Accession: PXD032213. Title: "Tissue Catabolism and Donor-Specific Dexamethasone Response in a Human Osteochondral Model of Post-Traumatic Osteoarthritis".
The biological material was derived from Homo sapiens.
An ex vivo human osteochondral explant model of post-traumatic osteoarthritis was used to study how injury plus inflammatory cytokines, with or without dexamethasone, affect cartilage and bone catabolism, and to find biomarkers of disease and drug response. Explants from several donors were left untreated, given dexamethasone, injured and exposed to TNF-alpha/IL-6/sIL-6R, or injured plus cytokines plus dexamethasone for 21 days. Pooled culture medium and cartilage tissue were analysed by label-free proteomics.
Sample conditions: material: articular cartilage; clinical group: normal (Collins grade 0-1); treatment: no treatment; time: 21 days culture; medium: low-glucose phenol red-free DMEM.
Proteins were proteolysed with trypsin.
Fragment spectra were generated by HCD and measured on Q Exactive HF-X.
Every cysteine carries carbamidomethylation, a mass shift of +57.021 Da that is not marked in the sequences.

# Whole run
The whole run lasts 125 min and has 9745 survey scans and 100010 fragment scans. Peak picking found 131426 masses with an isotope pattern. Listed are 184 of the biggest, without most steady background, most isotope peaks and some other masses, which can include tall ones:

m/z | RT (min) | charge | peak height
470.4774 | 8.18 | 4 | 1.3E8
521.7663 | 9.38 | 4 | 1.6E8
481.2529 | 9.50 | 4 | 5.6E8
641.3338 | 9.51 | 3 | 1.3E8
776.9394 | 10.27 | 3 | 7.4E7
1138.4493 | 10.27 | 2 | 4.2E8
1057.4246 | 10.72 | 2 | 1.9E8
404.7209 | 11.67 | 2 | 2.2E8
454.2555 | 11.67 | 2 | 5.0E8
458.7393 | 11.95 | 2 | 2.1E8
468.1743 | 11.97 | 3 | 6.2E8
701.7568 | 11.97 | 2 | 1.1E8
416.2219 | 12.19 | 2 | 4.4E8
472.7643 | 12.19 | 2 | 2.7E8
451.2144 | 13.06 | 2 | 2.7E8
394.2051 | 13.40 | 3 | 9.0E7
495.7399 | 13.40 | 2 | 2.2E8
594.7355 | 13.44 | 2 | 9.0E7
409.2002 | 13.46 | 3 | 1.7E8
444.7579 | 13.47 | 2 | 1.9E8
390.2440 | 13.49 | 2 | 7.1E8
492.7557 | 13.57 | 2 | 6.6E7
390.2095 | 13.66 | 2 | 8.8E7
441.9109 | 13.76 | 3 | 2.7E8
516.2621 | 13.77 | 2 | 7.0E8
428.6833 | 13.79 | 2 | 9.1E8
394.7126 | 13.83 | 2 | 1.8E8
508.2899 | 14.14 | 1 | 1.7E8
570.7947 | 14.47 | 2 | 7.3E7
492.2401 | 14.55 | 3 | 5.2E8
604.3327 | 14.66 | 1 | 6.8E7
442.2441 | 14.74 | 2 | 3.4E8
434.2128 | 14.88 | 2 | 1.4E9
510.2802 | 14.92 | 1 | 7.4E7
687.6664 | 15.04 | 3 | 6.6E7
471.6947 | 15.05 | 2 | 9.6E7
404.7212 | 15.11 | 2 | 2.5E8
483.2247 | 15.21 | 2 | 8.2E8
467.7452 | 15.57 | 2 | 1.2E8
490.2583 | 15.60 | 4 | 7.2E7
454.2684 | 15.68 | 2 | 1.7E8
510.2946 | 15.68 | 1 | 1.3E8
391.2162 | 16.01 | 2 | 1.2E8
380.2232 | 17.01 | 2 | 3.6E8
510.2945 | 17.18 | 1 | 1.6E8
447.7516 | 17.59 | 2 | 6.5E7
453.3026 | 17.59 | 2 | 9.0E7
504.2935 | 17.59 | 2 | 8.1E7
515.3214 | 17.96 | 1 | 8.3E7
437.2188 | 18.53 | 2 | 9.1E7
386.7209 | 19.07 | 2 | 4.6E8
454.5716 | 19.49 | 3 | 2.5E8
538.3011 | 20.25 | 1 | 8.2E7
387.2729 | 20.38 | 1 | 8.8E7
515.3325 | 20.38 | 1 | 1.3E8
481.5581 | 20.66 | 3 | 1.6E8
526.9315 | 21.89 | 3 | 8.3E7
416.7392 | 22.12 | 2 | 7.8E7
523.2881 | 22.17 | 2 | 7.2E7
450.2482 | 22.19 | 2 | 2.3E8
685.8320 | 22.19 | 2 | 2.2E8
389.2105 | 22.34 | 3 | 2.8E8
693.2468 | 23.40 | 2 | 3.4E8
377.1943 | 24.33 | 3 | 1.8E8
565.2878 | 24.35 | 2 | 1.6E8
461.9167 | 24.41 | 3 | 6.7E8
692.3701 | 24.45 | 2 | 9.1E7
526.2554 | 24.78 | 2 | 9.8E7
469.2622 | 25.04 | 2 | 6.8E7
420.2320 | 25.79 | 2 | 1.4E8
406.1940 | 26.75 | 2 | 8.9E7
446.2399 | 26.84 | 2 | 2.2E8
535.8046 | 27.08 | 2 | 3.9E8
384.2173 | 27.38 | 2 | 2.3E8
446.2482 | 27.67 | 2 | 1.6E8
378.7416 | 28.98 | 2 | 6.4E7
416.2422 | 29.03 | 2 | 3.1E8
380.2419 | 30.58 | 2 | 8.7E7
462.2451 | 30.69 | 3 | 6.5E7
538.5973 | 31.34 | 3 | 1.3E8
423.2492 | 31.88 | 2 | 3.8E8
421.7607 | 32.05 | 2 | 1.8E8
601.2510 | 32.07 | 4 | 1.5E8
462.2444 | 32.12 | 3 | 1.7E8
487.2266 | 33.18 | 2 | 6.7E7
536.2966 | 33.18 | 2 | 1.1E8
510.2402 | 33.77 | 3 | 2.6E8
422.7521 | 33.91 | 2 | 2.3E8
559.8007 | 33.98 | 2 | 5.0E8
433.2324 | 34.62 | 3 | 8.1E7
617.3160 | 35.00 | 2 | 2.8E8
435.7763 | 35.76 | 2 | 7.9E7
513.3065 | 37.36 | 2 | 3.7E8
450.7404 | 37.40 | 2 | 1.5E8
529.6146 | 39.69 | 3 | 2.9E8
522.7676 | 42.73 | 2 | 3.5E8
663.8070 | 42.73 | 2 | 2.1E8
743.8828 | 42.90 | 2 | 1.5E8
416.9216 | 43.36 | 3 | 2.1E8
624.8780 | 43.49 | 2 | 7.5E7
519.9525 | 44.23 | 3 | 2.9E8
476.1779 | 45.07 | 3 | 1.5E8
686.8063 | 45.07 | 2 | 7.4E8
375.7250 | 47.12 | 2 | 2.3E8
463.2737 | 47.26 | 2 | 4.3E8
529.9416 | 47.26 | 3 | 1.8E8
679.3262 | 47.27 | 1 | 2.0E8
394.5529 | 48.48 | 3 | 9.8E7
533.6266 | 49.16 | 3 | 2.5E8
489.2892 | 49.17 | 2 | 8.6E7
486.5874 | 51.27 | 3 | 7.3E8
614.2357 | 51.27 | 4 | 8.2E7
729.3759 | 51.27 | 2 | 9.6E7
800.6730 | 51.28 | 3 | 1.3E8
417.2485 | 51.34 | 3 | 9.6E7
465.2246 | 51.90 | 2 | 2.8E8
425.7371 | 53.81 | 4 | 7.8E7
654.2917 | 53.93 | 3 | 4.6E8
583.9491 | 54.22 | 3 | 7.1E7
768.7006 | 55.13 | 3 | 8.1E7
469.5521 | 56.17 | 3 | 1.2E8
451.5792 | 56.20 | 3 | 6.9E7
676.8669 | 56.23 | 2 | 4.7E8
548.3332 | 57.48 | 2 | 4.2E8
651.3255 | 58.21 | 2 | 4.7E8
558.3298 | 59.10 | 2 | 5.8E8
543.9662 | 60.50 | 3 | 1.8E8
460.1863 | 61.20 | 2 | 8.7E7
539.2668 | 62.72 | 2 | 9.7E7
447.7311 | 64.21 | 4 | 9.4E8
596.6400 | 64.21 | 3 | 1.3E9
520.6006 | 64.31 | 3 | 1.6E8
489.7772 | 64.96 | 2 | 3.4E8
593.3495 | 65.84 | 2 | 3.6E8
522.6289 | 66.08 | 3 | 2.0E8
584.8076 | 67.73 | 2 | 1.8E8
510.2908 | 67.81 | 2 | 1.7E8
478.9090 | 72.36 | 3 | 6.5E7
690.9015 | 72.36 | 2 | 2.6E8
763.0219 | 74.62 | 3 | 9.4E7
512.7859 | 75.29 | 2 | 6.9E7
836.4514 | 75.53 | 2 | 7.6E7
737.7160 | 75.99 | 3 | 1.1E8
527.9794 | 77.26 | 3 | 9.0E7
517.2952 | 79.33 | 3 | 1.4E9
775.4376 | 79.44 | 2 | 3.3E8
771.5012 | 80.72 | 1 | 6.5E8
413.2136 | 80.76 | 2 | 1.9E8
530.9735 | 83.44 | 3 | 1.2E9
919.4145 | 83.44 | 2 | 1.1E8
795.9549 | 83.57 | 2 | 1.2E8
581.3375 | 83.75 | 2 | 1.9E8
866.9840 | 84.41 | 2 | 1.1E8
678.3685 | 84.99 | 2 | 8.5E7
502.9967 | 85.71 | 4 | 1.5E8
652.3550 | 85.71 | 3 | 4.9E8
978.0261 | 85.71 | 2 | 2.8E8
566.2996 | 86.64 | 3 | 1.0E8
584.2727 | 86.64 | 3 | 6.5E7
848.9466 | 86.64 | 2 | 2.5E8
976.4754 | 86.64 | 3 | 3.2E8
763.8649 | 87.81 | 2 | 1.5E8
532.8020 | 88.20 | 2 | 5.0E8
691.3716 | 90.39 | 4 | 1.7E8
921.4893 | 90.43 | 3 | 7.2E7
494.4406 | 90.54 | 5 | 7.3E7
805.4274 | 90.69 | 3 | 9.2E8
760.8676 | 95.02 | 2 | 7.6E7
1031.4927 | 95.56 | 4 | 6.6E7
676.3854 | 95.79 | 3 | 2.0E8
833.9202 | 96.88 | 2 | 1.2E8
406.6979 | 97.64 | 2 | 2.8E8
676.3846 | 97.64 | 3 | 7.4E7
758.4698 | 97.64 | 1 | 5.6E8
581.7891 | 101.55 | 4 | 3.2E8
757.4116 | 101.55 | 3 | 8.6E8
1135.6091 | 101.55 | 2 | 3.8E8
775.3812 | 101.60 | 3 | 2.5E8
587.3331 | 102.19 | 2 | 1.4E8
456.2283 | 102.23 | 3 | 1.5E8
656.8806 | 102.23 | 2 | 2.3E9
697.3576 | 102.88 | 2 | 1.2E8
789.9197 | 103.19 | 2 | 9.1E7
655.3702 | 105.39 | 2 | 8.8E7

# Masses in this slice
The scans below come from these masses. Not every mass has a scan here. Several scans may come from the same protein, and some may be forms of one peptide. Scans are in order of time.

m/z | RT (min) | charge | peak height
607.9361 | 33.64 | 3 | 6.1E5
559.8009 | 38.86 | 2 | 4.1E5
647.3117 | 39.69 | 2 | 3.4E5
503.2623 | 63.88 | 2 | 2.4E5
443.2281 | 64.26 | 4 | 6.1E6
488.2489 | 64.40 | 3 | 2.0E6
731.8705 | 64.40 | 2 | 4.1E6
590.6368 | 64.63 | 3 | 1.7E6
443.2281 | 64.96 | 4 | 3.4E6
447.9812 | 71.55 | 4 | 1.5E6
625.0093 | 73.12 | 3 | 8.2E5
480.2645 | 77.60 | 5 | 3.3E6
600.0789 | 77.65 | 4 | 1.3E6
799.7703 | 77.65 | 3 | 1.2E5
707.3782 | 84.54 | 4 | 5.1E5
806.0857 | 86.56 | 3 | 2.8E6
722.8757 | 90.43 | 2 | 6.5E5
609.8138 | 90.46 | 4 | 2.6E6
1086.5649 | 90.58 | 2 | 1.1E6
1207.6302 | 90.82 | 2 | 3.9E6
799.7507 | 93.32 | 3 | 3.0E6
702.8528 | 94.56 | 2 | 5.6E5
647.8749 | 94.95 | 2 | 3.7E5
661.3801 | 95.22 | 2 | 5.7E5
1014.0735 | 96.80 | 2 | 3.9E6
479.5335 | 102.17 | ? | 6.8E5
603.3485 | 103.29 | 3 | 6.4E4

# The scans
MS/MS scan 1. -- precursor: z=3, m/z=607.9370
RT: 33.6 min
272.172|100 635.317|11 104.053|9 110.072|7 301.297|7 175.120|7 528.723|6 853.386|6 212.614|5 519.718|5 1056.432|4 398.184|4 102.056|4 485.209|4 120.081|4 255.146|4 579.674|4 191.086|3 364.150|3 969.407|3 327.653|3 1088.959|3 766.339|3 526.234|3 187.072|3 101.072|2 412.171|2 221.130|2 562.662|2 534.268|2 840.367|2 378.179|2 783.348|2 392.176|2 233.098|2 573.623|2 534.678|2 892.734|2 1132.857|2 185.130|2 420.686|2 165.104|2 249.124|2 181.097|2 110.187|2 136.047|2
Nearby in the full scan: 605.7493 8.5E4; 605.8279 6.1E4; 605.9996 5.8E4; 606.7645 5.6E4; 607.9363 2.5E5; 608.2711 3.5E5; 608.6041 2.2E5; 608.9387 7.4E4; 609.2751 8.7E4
Fragment ions: y1 +R 175.120, y2 +P 272.172, y4 +FD 534.268, y5 +T 635.317, y7 +SM 853.386, b3 +PYH 398.184, b5^2 +QQ 327.653, b6 +E 783.348, b6^2 392.176, b7 +G 840.367, b7^2 420.686, b8 +E 969.407, b8^2 485.209, b9 +S 1056.432, b9^2 528.723, y2-NH3 255.146, b7-NH3^2 412.171, b9-H2O^2 519.718, internal EG 187.072, internal TF-CO 221.130, internal MT 233.098, internal TF 249.124, internal TFD 364.150, imm(Q) 101.072, imm(E) 102.056, imm(M) 104.053, imm(H) 110.072, imm(F) 120.081
Sequence: PYHQQEGESMTFDPR, probability 99%

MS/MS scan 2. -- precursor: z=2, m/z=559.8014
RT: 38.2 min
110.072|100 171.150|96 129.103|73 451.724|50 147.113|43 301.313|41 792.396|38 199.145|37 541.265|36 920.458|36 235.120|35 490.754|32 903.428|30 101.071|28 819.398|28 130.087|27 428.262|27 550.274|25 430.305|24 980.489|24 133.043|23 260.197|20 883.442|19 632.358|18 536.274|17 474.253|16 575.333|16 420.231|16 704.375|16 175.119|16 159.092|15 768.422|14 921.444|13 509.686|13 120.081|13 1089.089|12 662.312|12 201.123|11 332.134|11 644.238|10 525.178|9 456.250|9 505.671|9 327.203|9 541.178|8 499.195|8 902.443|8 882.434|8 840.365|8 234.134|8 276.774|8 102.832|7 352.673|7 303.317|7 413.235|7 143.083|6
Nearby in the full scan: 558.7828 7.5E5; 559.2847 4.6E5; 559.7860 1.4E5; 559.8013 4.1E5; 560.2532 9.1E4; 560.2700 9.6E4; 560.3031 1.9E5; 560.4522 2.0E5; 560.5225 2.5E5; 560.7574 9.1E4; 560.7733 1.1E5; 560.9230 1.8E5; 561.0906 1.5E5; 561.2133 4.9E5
Fragment ions: y1 +K 147.113, y2 +L 260.197, y4 +LG 430.305, y6 +SD 632.358, y7 +C 792.396, y8 +Q 920.458, b2 +VV 199.145, b3 +Q 327.203, y1-H2O 129.103, y1-NH3 130.087, y8-H2O 902.443, y8-NH3 903.428, y8-H2O^2 451.724, a2 171.150, imm(Q) 101.071, imm(C(cam)) 133.043
Sequence: VVQCSDLGLK, probability 99%

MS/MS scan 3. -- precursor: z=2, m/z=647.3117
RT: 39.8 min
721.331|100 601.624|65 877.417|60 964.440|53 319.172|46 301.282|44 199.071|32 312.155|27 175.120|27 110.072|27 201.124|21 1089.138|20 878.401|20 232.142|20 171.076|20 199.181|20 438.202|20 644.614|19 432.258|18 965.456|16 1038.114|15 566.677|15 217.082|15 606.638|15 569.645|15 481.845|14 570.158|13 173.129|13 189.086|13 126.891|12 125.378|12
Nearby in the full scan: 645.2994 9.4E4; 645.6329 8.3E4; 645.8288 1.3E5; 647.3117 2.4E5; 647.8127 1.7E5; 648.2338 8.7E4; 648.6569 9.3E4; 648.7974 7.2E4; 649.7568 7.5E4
Fragment ions: y1 +R 175.120, y2 +G 232.142, y3 +S 319.172, y4 +I 432.258, y6 +CE 721.331, y8 +GV 877.417, y9 +S 964.440, b2 +ES 217.082, b2-H2O 199.071, b3-H2O 312.155, a2 189.086, internal SL-CO 173.129, internal SL 201.124
Sequence: ESLSGVCEISGR, probability 99%

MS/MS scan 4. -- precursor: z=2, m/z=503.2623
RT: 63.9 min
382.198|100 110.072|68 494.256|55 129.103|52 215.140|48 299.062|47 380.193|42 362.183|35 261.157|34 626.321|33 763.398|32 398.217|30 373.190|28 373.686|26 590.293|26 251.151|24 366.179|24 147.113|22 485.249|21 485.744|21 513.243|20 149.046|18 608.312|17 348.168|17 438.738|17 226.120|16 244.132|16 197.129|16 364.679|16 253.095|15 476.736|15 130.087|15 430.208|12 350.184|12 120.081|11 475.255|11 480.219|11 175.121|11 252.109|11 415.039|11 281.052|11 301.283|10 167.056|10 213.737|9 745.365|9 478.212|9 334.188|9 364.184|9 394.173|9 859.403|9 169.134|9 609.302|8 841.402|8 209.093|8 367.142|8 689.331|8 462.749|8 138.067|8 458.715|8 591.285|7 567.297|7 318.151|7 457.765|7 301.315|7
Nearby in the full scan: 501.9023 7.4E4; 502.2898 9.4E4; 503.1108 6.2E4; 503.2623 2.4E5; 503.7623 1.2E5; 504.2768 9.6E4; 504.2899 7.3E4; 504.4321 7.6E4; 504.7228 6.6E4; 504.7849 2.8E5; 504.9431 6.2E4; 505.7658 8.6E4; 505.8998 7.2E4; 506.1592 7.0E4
Fragment ions: y1 +K 147.113, y2 +N 261.157, y3 +H 398.217, y4 +D 513.243, y5 +L 626.321, y6 +H 763.398, y6^2 382.198, y7^2 +L 438.738, b3 +ELH 380.193, b5 +LD 608.312, b6 +H 745.365, b6^2 373.190, b7 +N 859.403, b7^2 430.208, y1-H2O 129.103, y1-NH3 130.087, y2-NH3 244.132, y5-NH3 609.302, y6-NH3^2 373.686, b3-H2O 362.183, b5-H2O 590.293, b6-H2O^2 364.184, b7-H2O 841.402, a2 215.140, parent-H2O^2 494.256, internal LH 251.151, internal HN 252.109, internal DH 253.095, internal HLD 366.179, internal LDHN 480.219, imm(H) 110.072
Sequence: ELHLDHNK, probability 99%

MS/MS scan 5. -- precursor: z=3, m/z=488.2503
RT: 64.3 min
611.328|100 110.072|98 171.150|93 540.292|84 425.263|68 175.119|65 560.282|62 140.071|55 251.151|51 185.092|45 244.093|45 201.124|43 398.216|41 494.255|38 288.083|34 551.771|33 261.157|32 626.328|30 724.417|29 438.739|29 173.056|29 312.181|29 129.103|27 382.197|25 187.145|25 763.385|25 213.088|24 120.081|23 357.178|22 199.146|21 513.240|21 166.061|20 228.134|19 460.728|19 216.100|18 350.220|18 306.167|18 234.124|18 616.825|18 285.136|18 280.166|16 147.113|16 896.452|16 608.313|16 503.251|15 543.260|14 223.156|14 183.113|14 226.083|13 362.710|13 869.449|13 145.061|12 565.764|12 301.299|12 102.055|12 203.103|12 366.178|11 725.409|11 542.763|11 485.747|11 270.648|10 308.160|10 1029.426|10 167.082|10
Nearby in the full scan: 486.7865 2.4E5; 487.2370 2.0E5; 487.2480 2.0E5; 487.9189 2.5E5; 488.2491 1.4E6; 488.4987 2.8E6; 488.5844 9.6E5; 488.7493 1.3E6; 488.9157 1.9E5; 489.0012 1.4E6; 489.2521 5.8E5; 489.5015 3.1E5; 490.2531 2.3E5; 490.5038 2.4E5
Relative to scan 4, the neutral mass is about 457.22 Da heavier. Recurring here: that scan's y1, y2, y3, y4, y5, y6, y6^2 and y7^2.
Fragment ions: y1 +K 147.113, y2 +N 261.157, y3 +H 398.216, y4 +D 513.240, y5 +L 626.328, y6 +H 763.385, y6^2 382.197, y7^2 +L 438.739, y9^2 +NE 560.282, y10^2 +L 616.825, y1-H2O 129.103, y5-H2O 608.313, y8-H2O^2 494.255, y9-NH3^2 551.771, b2-H2O 213.088, a1 102.055, a2 203.103, internal LNE 357.178, internal HLD 366.178, imm(H) 110.072
Sequence: ETLNELHLDHNK, probability 99%

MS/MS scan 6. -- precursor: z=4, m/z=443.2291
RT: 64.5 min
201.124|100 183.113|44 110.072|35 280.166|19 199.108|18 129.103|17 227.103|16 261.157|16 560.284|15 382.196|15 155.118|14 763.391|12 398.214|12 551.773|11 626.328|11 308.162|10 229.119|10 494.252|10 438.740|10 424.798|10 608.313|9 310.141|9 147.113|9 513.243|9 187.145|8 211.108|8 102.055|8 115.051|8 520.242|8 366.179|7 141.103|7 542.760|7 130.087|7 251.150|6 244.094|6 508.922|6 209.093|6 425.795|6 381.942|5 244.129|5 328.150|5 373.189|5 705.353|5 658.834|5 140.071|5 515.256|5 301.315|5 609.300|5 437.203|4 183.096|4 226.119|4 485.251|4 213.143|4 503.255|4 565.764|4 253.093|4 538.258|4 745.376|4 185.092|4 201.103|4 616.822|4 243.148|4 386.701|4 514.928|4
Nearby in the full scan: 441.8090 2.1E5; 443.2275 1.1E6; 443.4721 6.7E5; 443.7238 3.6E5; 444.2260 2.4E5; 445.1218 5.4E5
Fragment ions: y1 +K 147.113, y2 +N 261.157, y3 +H 398.214, y4 +D 513.243, y5 +L 626.328, y6 +H 763.391, y6^2 382.196, y7^2 +L 438.740, y8^2 +E 503.255, y9^2 +N 560.284, y10^2 +L 616.822, b2 +D[Dehydrated]L 211.108, b3 +P 308.162, b4 +E 437.203, b5 +T 538.258, y1-H2O 129.103, y1-NH3 130.087, y2-H2O 243.148, y2-NH3 244.129, y5-H2O 608.313, y5-NH3 609.300, y6-H2O 745.376, y6-H2O^2 373.189, y8-H2O^2 494.252, y9-NH3^2 551.773, y11-NH3^2 658.834, b5-H2O 520.242, a2 183.113, a3 280.166, internal PE-CO 199.108, internal LD-CO 201.124, internal PE-H2O 209.093, internal PE 227.103, internal LD 229.119, internal NE 244.094, internal LH 251.150, internal DH 253.093, internal PET-H2O 310.141, internal PET 328.150, internal HLD 366.179, imm(E) 102.055, imm(H) 110.072
Sequence: D[Dehydrated]LPETLNELHLDHNK, probability 35%; DLPE[Dehydrated]TLNELHLDHNK, probability 30%; DLPET[Dehydrated]LNELHLDHNK, probability 20%

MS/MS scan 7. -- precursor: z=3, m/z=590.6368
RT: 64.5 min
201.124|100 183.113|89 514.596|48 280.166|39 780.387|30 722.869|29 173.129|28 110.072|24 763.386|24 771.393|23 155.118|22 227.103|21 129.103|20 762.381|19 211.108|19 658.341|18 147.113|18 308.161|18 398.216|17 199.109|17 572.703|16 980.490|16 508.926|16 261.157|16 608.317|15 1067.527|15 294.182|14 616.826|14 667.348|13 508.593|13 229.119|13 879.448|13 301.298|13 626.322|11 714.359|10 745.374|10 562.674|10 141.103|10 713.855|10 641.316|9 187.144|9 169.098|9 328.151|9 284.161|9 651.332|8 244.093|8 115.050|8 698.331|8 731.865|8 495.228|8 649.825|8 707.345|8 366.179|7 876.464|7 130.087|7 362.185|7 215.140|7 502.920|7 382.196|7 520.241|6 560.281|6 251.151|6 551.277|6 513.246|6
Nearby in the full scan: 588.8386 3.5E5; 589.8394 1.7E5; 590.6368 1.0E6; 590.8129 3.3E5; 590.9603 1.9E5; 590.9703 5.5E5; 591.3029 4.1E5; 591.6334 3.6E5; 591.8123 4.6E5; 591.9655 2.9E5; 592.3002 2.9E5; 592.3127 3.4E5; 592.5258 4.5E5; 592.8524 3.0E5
Fragment ions: nothing assigned
Sequence: unassigned

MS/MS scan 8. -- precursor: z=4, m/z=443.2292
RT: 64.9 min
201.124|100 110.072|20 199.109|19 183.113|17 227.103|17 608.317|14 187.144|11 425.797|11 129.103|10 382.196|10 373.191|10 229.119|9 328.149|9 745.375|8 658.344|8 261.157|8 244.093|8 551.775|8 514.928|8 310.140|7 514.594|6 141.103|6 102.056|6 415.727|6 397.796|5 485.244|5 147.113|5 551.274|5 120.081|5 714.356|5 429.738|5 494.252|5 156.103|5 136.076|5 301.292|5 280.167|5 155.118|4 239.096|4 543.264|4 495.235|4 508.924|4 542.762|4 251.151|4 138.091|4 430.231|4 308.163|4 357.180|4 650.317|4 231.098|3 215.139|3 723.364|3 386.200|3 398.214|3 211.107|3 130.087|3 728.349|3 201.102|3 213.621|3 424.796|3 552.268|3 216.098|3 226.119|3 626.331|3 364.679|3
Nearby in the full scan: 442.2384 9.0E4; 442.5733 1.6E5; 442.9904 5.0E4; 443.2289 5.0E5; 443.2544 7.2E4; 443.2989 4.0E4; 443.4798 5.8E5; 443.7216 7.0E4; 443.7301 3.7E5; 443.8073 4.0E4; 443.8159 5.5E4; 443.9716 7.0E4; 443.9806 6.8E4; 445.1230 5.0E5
Fragment ions: nothing assigned
Sequence: unidentified

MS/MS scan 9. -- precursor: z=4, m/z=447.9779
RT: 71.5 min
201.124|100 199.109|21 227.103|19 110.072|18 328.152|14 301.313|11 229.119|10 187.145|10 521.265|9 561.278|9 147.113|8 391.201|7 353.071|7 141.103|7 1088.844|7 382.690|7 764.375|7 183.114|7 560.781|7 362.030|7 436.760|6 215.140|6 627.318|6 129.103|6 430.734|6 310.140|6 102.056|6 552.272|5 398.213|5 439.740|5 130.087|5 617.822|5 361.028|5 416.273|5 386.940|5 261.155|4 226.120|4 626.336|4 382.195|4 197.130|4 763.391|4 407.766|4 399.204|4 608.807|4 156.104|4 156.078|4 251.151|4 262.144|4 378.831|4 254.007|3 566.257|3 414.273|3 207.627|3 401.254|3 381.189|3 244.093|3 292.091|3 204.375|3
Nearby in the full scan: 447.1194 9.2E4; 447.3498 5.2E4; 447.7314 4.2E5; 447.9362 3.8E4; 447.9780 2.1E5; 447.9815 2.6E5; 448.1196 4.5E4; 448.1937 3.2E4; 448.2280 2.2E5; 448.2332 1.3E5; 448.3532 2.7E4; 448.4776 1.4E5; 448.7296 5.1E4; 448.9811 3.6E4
Fragment ions: y1 +K 147.113, y2 +N[Deamidated] 262.144, y3 +H 399.204, y5 +LD 627.318, y6 +H 764.375, y6^2 382.690, y9^2 +NEL 560.781, b2 +DL 229.119, y1-H2O 129.103, y1-NH3 130.087, y9-NH3^2 552.272, y10-NH3^2 608.807, a2 201.124, internal PET-H2O 310.140, internal PET 328.152, imm(E) 102.056, imm(H) 110.072, y9^2 iso1 561.278
Sequence: DLPETLNELHLDHN[Deamidated]K, probability 85%; DLPETLN[Deamidated]ELHLDHNK, probability 10%

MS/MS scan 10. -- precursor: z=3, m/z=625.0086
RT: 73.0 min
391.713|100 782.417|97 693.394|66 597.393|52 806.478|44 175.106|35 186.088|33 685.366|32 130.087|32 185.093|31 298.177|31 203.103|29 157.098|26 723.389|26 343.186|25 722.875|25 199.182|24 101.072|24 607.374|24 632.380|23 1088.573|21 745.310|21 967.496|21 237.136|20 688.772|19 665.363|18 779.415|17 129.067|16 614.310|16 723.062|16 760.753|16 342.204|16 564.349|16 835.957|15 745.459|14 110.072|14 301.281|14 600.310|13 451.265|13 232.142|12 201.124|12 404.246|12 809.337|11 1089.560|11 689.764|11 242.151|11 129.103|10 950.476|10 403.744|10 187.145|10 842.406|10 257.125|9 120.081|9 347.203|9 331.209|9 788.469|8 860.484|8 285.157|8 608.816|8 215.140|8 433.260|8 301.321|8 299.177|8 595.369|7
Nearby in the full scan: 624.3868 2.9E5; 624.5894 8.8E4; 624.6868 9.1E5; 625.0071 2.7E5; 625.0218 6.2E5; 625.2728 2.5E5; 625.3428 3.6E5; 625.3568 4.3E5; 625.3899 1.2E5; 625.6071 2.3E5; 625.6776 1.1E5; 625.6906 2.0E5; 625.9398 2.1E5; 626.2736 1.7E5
Fragment ions: y5 632.380, y6 +I 745.459, y7 +D 860.484, y9 +NN 1088.573, y10^2 +Q 608.816, y11^2 +L 665.363, y12^2 +D 722.875, y13^2 +L 779.415, y14^2 +L 835.957, b2 +TT 203.103, y1-H2O 129.103, y1-NH3 130.087, y10-NH3^2 600.310, b2-H2O 185.093, b3-H2O 298.177, a2 175.106, internal LLD 342.204, imm(Q) 101.072
Sequence: TTLLDLQNNDISELRK, probability 99%

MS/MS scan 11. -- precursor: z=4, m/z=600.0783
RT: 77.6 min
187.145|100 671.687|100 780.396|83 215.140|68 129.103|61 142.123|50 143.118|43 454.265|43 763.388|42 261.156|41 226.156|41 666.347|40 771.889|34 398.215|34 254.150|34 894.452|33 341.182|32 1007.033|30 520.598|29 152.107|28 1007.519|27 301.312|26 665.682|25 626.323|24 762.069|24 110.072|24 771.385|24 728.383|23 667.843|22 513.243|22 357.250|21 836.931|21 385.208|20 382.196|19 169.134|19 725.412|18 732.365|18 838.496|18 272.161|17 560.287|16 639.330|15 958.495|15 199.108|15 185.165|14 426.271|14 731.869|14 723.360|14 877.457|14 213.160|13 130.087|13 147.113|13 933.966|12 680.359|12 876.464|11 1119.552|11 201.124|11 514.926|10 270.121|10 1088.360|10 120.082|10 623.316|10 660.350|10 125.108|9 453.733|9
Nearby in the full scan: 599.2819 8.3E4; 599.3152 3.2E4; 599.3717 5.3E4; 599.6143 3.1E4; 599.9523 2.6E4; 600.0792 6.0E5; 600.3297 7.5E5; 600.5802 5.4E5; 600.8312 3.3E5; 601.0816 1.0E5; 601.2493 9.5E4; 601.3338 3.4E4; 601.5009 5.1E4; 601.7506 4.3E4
Compared with scan 5, the neutral mass is about 934.56 Da heavier. Recurring here: scan 5's y1, y2, y3, y4, y5, y6, y6^2 and y9^2.
Fragment ions: y1 +K 147.113, y2 +N 261.156, y3 +H 398.215, y4 +D 513.243, y5 +L 626.323, y6 +H 763.388, y6^2 382.196, y7 +L 876.464, y9 +NE 1119.552, y9^2 560.287, y12^2 +ETL 731.869, y13^2 +P 780.396, y13^3 520.598, y14^2 +L 836.931, y15^2 +D 894.452, y16^2 +K 958.495, y16^3 639.330, y17^2 +P 1007.033, y17^3 671.687, y19^3 +GI 728.383, y20^3 +T 762.069, b2 +LT 215.140, b3 +G 272.161, b7 725.412, b8 +L 838.496, y1-H2O 129.103, y1-NH3 130.087, y12-NH3^2 723.360, y13-H2O^2 771.385, y13-NH3^2 771.889, b3-H2O 254.150, a2 187.145, internal PK 226.156, internal PKD 341.182, internal IPKD 454.265, internal PKDLPE 680.359, imm(H) 110.072, y12^2 iso1 732.365
Sequence: LTGIPKDLPETLNELHLDHNK, probability 99%

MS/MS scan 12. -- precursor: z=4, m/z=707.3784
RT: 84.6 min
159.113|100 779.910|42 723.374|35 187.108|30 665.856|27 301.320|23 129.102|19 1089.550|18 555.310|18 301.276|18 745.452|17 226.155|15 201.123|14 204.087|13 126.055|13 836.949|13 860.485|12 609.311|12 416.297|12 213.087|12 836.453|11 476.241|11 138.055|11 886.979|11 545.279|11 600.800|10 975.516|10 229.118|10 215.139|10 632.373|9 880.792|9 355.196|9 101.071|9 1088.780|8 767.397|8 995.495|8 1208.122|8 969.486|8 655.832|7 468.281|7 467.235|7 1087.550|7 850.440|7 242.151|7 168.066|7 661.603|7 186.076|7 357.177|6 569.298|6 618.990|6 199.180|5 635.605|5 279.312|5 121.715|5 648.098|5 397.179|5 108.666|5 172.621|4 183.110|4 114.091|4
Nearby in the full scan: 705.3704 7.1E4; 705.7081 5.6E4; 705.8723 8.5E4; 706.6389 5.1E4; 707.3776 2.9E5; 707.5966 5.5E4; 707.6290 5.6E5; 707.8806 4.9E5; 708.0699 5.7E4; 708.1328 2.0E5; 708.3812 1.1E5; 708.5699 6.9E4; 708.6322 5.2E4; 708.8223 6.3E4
Against scan 10, the neutral mass is about 953.48 Da heavier. Recurring here: that scan's y5, y6 and y7.
Fragment ions: y3 +LRK 416.297, y5 +SE 632.373, y6 +I 745.452, y7 +D 860.485, y8 +N[Deamidated] 975.516, y9 +N 1089.550, y9^2 545.279, y10^2 +Q 609.311, y11^2 +L 665.856, y12^2 +D 723.374, y13^2 +L 779.910, y14^2 +L 836.453, y15^2 +T 886.979, y21^2 1208.122, y23^3 +PK 880.792, b2 +SV 187.108, y1-H2O 129.102, y10-NH3^2 600.800, b11-H2O^2 569.298, a2 159.113, internal IS 201.123, internal PD 213.087, internal TL 215.139, internal PK 226.155, internal LD 229.118, internal LQ 242.151, internal PKE 355.196, internal DLQ 357.177, internal PKEI 468.281, imm(Q) 101.071, y14^2 iso1 836.949
Sequence: SVPKEISPDTTLLDLQNN[Deamidated]DISELRK, probability 95%

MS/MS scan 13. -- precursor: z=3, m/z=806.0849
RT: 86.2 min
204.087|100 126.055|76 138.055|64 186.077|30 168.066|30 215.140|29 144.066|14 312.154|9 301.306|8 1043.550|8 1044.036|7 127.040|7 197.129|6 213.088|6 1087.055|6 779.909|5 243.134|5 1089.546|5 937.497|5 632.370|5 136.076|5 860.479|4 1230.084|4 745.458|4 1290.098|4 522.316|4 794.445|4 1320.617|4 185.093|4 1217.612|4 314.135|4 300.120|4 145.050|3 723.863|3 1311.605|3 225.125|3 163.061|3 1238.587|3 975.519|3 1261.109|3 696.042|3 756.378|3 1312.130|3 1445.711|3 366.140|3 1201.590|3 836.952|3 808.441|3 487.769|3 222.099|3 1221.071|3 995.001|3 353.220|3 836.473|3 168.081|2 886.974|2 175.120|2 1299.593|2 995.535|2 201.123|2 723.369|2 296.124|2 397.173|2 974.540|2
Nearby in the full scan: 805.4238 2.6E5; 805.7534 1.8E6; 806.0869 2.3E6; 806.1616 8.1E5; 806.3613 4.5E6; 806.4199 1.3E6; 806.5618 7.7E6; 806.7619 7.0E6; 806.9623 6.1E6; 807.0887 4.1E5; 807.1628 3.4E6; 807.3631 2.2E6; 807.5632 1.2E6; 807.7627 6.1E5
Fragment ions: y5 632.370, y6 +I 745.458, y7 +D 860.479, y8 +N 974.540, y8^2 487.769, y9 +N[Deamidated] 1089.546, y10 +Q 1217.612, y12 +DL 1445.711, y12^2 723.369, y13^2 +L 779.909, y15^2 +TL 886.974, y16^2 +T 937.497, y17^2 +D 995.001, y18^2 +P 1043.550, y19^2 +S 1087.055, b2 +EI 243.134, b2-H2O 225.125, b3-H2O 312.154, a2 215.140
Sequence: EISPDTTLLDLQN[Deamidated]NDISELRK picked at isotope +1, probability 90%

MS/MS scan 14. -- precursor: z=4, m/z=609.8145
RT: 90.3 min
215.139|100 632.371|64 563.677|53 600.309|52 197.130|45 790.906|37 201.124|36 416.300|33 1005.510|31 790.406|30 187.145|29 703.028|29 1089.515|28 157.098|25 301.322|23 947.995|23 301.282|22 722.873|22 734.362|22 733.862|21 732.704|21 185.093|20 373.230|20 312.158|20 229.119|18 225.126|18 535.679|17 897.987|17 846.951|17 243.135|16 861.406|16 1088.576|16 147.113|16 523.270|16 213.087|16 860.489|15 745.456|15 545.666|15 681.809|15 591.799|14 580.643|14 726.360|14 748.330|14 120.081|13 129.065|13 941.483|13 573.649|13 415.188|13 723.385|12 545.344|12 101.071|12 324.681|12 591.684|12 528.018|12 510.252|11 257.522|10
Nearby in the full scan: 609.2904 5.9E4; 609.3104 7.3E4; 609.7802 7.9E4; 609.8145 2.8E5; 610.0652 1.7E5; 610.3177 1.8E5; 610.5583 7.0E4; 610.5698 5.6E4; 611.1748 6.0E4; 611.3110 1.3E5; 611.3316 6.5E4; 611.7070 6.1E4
Compared with scan 10, the neutral mass is about 563.22 Da heavier. Recurring here: scan 10's y5, y6, y7 and y9.
Fragment ions: y1 +K 147.113, y3 +LR 416.300, y4 +E 545.344, y5 +S 632.371, y6 +I 745.456, y6^2 373.230, y7 +D 860.489, y9 +NN 1088.576, y12^2 +D[Cation:Na]LQ 733.862, y13^2 +L 790.406, y14^2 +L 846.951, y16^2 +TT 947.995, y17^2 +D 1005.510, y18^3 +P 703.028, b2 +EI 243.135, y10-NH3^2 600.309, b2-H2O 225.126, b3-H2O 312.158, b10-H2O 1089.515, a2 215.139, internal SP-CO 157.098, internal SP 185.093, internal IS 201.124, internal PD 213.087, internal DI 229.119, imm(Q) 101.071, y12^2 iso1 734.362, y13^2 iso1 790.906
Sequence: EISPDTTLLDLQNNDISELRK and a sodium ion in place of a proton (+21.982 Da), position not fixed by the fragments, probability 90%

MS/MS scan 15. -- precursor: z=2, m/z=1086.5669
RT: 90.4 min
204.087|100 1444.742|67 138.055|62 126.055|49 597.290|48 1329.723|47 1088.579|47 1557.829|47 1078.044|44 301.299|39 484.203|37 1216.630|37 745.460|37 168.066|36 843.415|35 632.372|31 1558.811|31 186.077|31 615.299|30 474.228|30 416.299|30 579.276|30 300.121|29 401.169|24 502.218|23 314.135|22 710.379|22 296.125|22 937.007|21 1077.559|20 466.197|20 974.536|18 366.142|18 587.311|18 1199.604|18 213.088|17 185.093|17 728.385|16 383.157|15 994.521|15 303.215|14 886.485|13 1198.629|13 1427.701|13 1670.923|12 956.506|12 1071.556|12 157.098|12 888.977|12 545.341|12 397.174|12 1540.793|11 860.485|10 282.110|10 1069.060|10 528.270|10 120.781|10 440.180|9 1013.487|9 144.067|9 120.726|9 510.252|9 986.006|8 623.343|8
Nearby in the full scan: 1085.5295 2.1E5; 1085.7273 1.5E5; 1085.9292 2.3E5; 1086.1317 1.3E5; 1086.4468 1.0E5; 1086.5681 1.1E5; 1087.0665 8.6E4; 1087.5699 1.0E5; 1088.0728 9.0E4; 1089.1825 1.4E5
Relative to scan 10, this peptide measures about 299.12 Da heavier. Recurring here: that scan's y5, y6, y7 and y9. Moved by the same mass: that scan's b2 to 502.218 (b5 here).
Fragment ions: y2 +RK 303.215, y3 +L 416.299, y4 +E 545.341, y5 +S 632.372, y6 +I 745.460, y7 +D 860.485, y8 +N 974.536, y9 +N 1088.579, y10 +Q 1216.630, y11 +L 1329.723, y12 +D 1444.742, y13 +L 1557.829, y14 +L 1670.923, y15^2 +T 886.485, y16^2 +T 937.007, y17^2 +D 994.521, b2 +SP 185.093, b3 +D 300.121, b4 +T 401.169, b5 +T 502.218, b6 +L 615.299, b7 +L 728.385, b8 +D 843.415, b9 +L 956.506, y9-NH3 1071.556, y10-H2O 1198.629, y10-NH3 1199.604, y12-NH3 1427.701, y13-NH3 1540.793, y17-NH3^2 986.006, b3-H2O 282.110, b4-H2O 383.157, b5-H2O 484.203, b6-H2O 597.290, b7-H2O 710.379, a2 157.098, a6 587.311, parent-H2O^2 1077.559, parent-NH3^2 1078.044, internal PD 213.088, internal PDT-H2O 296.125, internal PDT 314.135, internal PDTTL 528.270
Sequence: SPDTTLLDLQNNDISELRK, probability 99%

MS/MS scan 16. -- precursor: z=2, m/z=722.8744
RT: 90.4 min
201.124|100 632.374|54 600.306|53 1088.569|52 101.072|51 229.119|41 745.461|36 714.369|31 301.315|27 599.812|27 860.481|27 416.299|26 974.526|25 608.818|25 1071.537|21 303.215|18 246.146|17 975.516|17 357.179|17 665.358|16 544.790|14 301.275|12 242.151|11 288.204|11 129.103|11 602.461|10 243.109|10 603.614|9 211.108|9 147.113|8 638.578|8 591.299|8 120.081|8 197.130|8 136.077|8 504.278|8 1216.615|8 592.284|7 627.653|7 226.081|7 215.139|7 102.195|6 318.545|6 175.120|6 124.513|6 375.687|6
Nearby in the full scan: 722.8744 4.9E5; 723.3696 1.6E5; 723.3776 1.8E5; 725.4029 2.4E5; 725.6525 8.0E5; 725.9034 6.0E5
Relative to scan 10, the neutral mass is about 428.27 Da lighter. Recurring here: scan 10's y5, y6, y7, y9, y10^2 and y11^2.
Fragment ions: y1 +K 147.113, y2 +R 303.215, y3 +L 416.299, y5 +SE 632.374, y6 +I 745.461, y7 +D 860.481, y8 +N 974.526, y9 +N 1088.569, y9^2 544.790, y10 +Q 1216.615, y10^2 608.818, y11^2 +L 665.358, b2 +DL 229.119, b3 +Q 357.179, y1-H2O 129.103, y9-NH3 1071.537, y10-H2O^2 599.812, y10-NH3^2 600.306, b2-H2O 211.108, a2 201.124, parent-NH3^2 714.369, internal LQ 242.151, internal QN 243.109, imm(Q) 101.072
Sequence: DLQNNDISELRK, probability 99%

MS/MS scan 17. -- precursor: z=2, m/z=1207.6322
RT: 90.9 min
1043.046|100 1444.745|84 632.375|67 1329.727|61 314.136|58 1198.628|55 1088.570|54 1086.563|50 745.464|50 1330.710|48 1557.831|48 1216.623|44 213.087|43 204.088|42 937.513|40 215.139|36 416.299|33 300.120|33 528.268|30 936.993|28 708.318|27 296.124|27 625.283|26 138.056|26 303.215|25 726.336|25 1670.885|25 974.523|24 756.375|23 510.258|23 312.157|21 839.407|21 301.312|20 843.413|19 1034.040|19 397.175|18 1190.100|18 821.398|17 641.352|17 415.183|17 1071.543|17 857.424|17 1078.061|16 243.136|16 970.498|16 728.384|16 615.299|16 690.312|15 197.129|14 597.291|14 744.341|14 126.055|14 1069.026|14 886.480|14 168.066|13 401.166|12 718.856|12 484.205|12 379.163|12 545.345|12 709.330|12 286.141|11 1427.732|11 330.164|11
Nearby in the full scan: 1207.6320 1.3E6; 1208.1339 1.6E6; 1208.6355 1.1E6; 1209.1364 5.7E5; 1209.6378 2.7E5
Relative to scan 14, the neutral mass is about 21.98 Da lighter. Recurring here: scan 14's b2, y3, y4, y5, y6 and y9. Shifted by that mass, divided by the ion's charge: that scan's y16^2 to 936.993.
Fragment ions: y2 +RK 303.215, y3 +L 416.299, y4 +E 545.345, y5 +S 632.375, y6 +I 745.464, y8 +ND 974.523, y9 +N 1088.570, y10 +Q 1216.623, y11 +L 1329.727, y12 +D 1444.745, y13 +L 1557.831, y14 +L 1670.885, y15^2 +T 886.480, y16^2 +T 936.993, y18^2 +PD 1043.046, y19^2 +S 1086.563, b2 +EI 243.136, b3 +S 330.164, b7 744.341, b8 +L 857.424, b9 +L 970.498, b11 +DL 1198.628, y9-NH3 1071.543, y12-NH3 1427.732, y18-H2O^2 1034.040, y19-NH3^2 1078.061, b3-H2O 312.157, b6-H2O 625.283, b7-H2O 726.336, b8-H2O 839.407, a2 215.139, internal PD 213.087, internal PDT-H2O 296.124, internal SPD 300.120, internal PDT 314.136, internal SPDT 401.166, internal PDTT 415.183, internal PDTTL 528.268, internal PDTTLL 641.352
Sequence: EISPDTTLLDLQNNDISELRK, probability 99%

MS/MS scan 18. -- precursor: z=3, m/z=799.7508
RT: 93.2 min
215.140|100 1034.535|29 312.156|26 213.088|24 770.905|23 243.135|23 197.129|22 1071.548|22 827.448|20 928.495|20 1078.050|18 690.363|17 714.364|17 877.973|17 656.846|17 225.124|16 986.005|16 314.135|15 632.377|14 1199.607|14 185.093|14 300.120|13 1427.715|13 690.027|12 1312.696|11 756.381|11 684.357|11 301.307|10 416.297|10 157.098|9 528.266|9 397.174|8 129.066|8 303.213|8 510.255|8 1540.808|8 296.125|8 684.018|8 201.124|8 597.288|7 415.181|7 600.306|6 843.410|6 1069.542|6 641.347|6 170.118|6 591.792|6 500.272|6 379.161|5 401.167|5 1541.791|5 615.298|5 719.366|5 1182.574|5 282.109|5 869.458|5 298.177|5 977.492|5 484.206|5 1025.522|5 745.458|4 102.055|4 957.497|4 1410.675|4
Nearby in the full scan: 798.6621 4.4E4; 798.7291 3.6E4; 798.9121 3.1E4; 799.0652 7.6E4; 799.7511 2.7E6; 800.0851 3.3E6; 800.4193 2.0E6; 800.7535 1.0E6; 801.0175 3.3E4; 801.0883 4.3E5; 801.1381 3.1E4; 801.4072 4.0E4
Against scan 17, the neutral mass is about 17.02 Da lighter. The peaks in common include scan 17's b2, y2, y3, y5 and y6. Moved by the same mass: scan 17's y8 to 957.497, y9 to 1071.548, y10 to 1199.607, y11 to 1312.696, y12 to 1427.715.
Fragment ions: y2 +RK 303.213, y3 +L 416.297, y5 +SE 632.377, y6 +I 745.458, y8 +N[Ammonia-loss]D 957.497, y9 +N 1071.548, y10 +Q 1199.607, y10^2 600.306, y11 +L 1312.696, y11^2 656.846, y12 +D 1427.715, y12^2 714.364, y13 +L 1540.808, y13^2 770.905, y14^2 +L 827.448, y15^2 +T 877.973, y16^2 +T 928.495, y17^2 +D 986.005, y18^2 +P 1034.535, y18^3 690.027, y19^2 +S 1078.050, b2 +EI 243.135, y10-NH3 1182.574, y10-NH3^2 591.792, y12-NH3 1410.675, y15-NH3^2 869.458, y17-NH3^2 977.492, y18-H2O^2 1025.522, y19-NH3^2 1069.542, b2-H2O 225.124, b3-H2O 312.156, a1 102.055, a2 215.140, internal SP-CO 157.098, internal SP 185.093, internal IS 201.124, internal PD 213.088, internal SPD-H2O 282.109, internal PDT-H2O 296.125, internal ISP 298.177, internal SPD 300.120, internal PDT 314.135, internal SPDT 401.167, internal PDTT 415.181, internal PDTTL 528.266, y18^3 iso1 690.363
Sequence: EISPDTTLLDLQNN[Ammonia-loss]DISELRK, probability 55%; EISPDTTLLDLQN[Ammonia-loss]NDISELRK, probability 15%

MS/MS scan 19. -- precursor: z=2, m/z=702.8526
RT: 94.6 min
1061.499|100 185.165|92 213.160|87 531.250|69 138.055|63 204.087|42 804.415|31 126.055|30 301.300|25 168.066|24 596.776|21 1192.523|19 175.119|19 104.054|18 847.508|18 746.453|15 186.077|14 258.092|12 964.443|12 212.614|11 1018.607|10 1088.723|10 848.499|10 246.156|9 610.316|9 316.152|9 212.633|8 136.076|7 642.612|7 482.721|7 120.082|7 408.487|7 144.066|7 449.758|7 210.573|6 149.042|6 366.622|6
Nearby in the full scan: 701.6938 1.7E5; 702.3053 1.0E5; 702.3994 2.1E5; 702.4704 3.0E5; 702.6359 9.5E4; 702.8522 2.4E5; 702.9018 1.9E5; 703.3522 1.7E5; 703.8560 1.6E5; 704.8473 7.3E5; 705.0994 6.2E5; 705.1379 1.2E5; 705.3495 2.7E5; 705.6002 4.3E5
Fragment ions: y1 +R 175.119, y2 +A 246.156, y6 804.415, y7 +C 964.443, y7^2 482.721, y8 +P 1061.499, y8^2 531.250, y9 +M 1192.523, y9^2 596.776, b2 +VI 213.160, a2 185.165, internal PC 258.092, imm(M) 104.054
Sequence: VIMPCSWWVAR, probability 99%

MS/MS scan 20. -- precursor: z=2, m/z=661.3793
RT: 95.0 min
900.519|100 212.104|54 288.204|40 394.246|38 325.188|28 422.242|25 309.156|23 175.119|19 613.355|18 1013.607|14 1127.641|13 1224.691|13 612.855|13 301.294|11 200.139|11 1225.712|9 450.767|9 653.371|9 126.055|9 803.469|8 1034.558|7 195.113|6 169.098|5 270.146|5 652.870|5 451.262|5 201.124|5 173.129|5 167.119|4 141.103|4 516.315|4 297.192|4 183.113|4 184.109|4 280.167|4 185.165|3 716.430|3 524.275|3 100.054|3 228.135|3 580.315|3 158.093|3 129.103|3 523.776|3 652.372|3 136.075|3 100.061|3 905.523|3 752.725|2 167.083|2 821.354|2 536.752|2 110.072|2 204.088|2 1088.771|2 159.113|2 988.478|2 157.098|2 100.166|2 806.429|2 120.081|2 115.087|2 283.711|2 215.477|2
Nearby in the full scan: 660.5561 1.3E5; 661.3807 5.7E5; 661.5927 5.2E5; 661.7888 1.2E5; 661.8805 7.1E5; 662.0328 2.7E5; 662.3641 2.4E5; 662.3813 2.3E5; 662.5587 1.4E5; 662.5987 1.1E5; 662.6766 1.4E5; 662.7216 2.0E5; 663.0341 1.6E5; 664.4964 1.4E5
Fragment ions: y1 +R 175.119, y2 +L 288.204, y4 +VE 516.315, y6 +SL 716.430, y7 +S 803.469, y8 +P 900.519, y8^2 450.767, y9 +L 1013.607, y10 +N 1127.641, y11 +P 1224.691, y11^2 612.855, b2 +PP 195.113, b3 +N 309.156, b4 +L 422.242, b8 806.429, b9 +V 905.523, b10 +E 1034.558, y1-NH3 158.093, a2 167.119, a4 394.246, parent-H2O^2 652.372, parent-NH3^2 652.870, internal SL-CO 173.129, internal SL-H2O 183.113, internal PN-CO 184.109, internal NL-CO 200.139, internal SL 201.124, internal PN 212.104, internal NL 228.135, internal PNL 325.188, y11^2 iso1 613.355
Sequence: PPNLPSSLVELR, probability 99%

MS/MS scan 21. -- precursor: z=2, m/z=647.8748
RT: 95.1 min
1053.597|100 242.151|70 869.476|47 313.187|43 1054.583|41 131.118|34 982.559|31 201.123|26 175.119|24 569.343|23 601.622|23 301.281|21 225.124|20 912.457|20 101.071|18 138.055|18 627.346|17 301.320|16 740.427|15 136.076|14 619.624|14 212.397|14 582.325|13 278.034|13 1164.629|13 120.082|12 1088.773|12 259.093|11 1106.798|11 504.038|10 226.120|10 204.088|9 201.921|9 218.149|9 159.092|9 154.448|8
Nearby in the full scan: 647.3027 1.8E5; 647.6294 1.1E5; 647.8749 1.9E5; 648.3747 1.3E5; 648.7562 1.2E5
Fragment ions: y1 +R 175.119, y5 627.346, y6 +L 740.427, y7 +E 869.476, y8 +I 982.559, y9 +A 1053.597, b2 +IQ 242.151, b3 +A 313.187, y10-NH3 1164.629, y10-H2O^2 582.325, b2-NH3 225.124, imm(Q) 101.071
Sequence: IQAIELED[Dehydrated]LLR, probability 50%; IQAIELE[Dehydrated]DLLR, probability 40%

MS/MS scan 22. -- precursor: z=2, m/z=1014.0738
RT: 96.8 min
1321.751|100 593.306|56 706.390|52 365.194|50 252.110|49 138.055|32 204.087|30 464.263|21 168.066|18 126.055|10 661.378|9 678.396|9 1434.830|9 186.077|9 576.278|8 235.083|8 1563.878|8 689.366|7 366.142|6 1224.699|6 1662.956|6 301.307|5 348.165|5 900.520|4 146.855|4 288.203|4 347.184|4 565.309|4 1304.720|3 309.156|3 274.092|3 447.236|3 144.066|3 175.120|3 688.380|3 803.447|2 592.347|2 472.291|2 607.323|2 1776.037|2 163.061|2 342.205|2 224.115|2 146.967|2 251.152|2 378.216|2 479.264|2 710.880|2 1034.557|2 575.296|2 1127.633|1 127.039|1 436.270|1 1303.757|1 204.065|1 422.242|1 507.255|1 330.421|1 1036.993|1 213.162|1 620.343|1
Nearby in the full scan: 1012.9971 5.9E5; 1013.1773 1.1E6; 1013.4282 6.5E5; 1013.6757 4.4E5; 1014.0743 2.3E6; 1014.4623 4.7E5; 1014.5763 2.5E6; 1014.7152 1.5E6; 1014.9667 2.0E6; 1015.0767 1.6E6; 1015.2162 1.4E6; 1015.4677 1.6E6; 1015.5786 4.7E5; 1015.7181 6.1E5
Relative to scan 20, this peptide measures about 705.39 Da heavier. Recurring here: that scan's y1, y2, y8 and y11. Shifted by that mass: that scan's b4 to 1127.633 (b10 here).
Fragment ions: y1 +R 175.120, y2 +L 288.203, y8 900.520, y11 +PNL 1224.699, y12 +P 1321.751, y12^2 661.378, y13 +I 1434.830, y14 +E 1563.878, y15 +V 1662.956, y16 +L 1776.037, b2 +NH 252.110, b3 +L 365.194, b4 +V 464.263, b5 +E 593.306, b6 +I 706.390, b7 +P 803.447, b10 +PNL 1127.633, y12-H2O 1303.757, y12-NH3 1304.720, b2-NH3 235.083, b3-H2O 347.184, b3-NH3 348.165, b4-NH3 447.236, b5-H2O 575.296, b5-NH3 576.278, b6-H2O 688.380, b6-NH3 689.366, a2 224.115, a4 436.270, a5 565.309, a6 678.396, internal LV 213.162, internal HL 251.152, internal PPN 309.156, internal LVE 342.205, internal IPPN 422.242, internal HLVE 479.264
Sequence: NHLVEIPPNLPSSLVELR, probability 99%

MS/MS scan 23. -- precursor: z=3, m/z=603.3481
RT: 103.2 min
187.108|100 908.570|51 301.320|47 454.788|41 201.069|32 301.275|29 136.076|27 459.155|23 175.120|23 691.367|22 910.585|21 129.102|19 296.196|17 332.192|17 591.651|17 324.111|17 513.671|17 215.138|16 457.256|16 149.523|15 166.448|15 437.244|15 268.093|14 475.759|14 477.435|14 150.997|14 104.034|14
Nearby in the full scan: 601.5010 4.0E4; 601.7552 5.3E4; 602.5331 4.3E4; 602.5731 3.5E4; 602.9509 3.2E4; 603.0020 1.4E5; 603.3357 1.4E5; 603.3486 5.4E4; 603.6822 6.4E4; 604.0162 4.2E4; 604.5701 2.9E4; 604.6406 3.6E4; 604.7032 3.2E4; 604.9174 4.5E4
Fragment ions: nothing assigned
Sequence: no peptide assigned

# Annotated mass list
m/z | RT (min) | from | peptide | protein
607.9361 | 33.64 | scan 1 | PYHQQEGESMTFDPR | CNMD
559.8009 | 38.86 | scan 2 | VVQCSDLGLK | BGN
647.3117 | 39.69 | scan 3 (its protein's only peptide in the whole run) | ESLSGVCEISGR | DEFA5 (rests on one peptide)
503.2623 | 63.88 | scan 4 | ELHLDHNK | BGN
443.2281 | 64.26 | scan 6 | D[Dehydrated]LPETLNELHLDHNK (site uncertain) | BGN
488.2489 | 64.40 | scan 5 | ETLNELHLDHNK | BGN
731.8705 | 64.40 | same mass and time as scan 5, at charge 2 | ETLNELHLDHNK | BGN
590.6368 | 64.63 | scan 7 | no label | -
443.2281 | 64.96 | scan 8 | no label | -
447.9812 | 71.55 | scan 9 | DLPETLNELHLDHN[Deamidated]K (site uncertain) | BGN
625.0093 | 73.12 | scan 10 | TTLLDLQNNDISELRK | BGN
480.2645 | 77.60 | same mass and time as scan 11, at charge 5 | LTGIPKDLPETLNELHLDHNK | BGN
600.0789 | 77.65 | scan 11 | LTGIPKDLPETLNELHLDHNK | BGN
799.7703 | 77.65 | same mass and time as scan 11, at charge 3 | LTGIPKDLPETLNELHLDHNK | BGN
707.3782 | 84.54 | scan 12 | SVPKEISPDTTLLDLQNN[Deamidated]DISELRK | BGN
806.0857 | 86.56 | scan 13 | EISPDTTLLDLQN[Deamidated]NDISELRK picked at isotope +1 | BGN
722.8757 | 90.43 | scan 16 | DLQNNDISELRK | BGN
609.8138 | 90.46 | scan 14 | EISPDTTLLDLQNNDISELRK, carrying a sodium ion in place of a proton (+21.982 Da) at an undetermined site | BGN
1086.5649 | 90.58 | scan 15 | SPDTTLLDLQNNDISELRK | BGN
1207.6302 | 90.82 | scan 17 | EISPDTTLLDLQNNDISELRK | BGN
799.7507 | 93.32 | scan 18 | EISPDTTLLDLQNN[Ammonia-loss]DISELRK (uncertain) | BGN, if the peptide is right
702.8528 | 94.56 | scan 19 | VIMPCSWWVAR | CNMD
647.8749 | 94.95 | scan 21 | IQAIELED[Dehydrated]LLR (site uncertain) | BGN
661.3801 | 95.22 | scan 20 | PPNLPSSLVELR | BGN
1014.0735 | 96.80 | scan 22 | NHLVEIPPNLPSSLVELR | BGN
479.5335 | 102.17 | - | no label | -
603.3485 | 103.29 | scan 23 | no label | -

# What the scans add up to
- Scans 1 and 19: 2 peptides of Leukocyte cell-derived chemotaxin 1 (CNMD, O75829). These scans cover residues 261-275 and 319-329 of its 334 residues.
- Scans 2, 4, 5, 6, 9, 10, 11, 12, 13, 14, 15, 16, 17, 20, 21 and 22: 13 peptides of Biglycan (BGN, P21810). These scans cover residues 73-107, 148-165 and 220-251 of its 368 residues. Scan 18 may belong here too.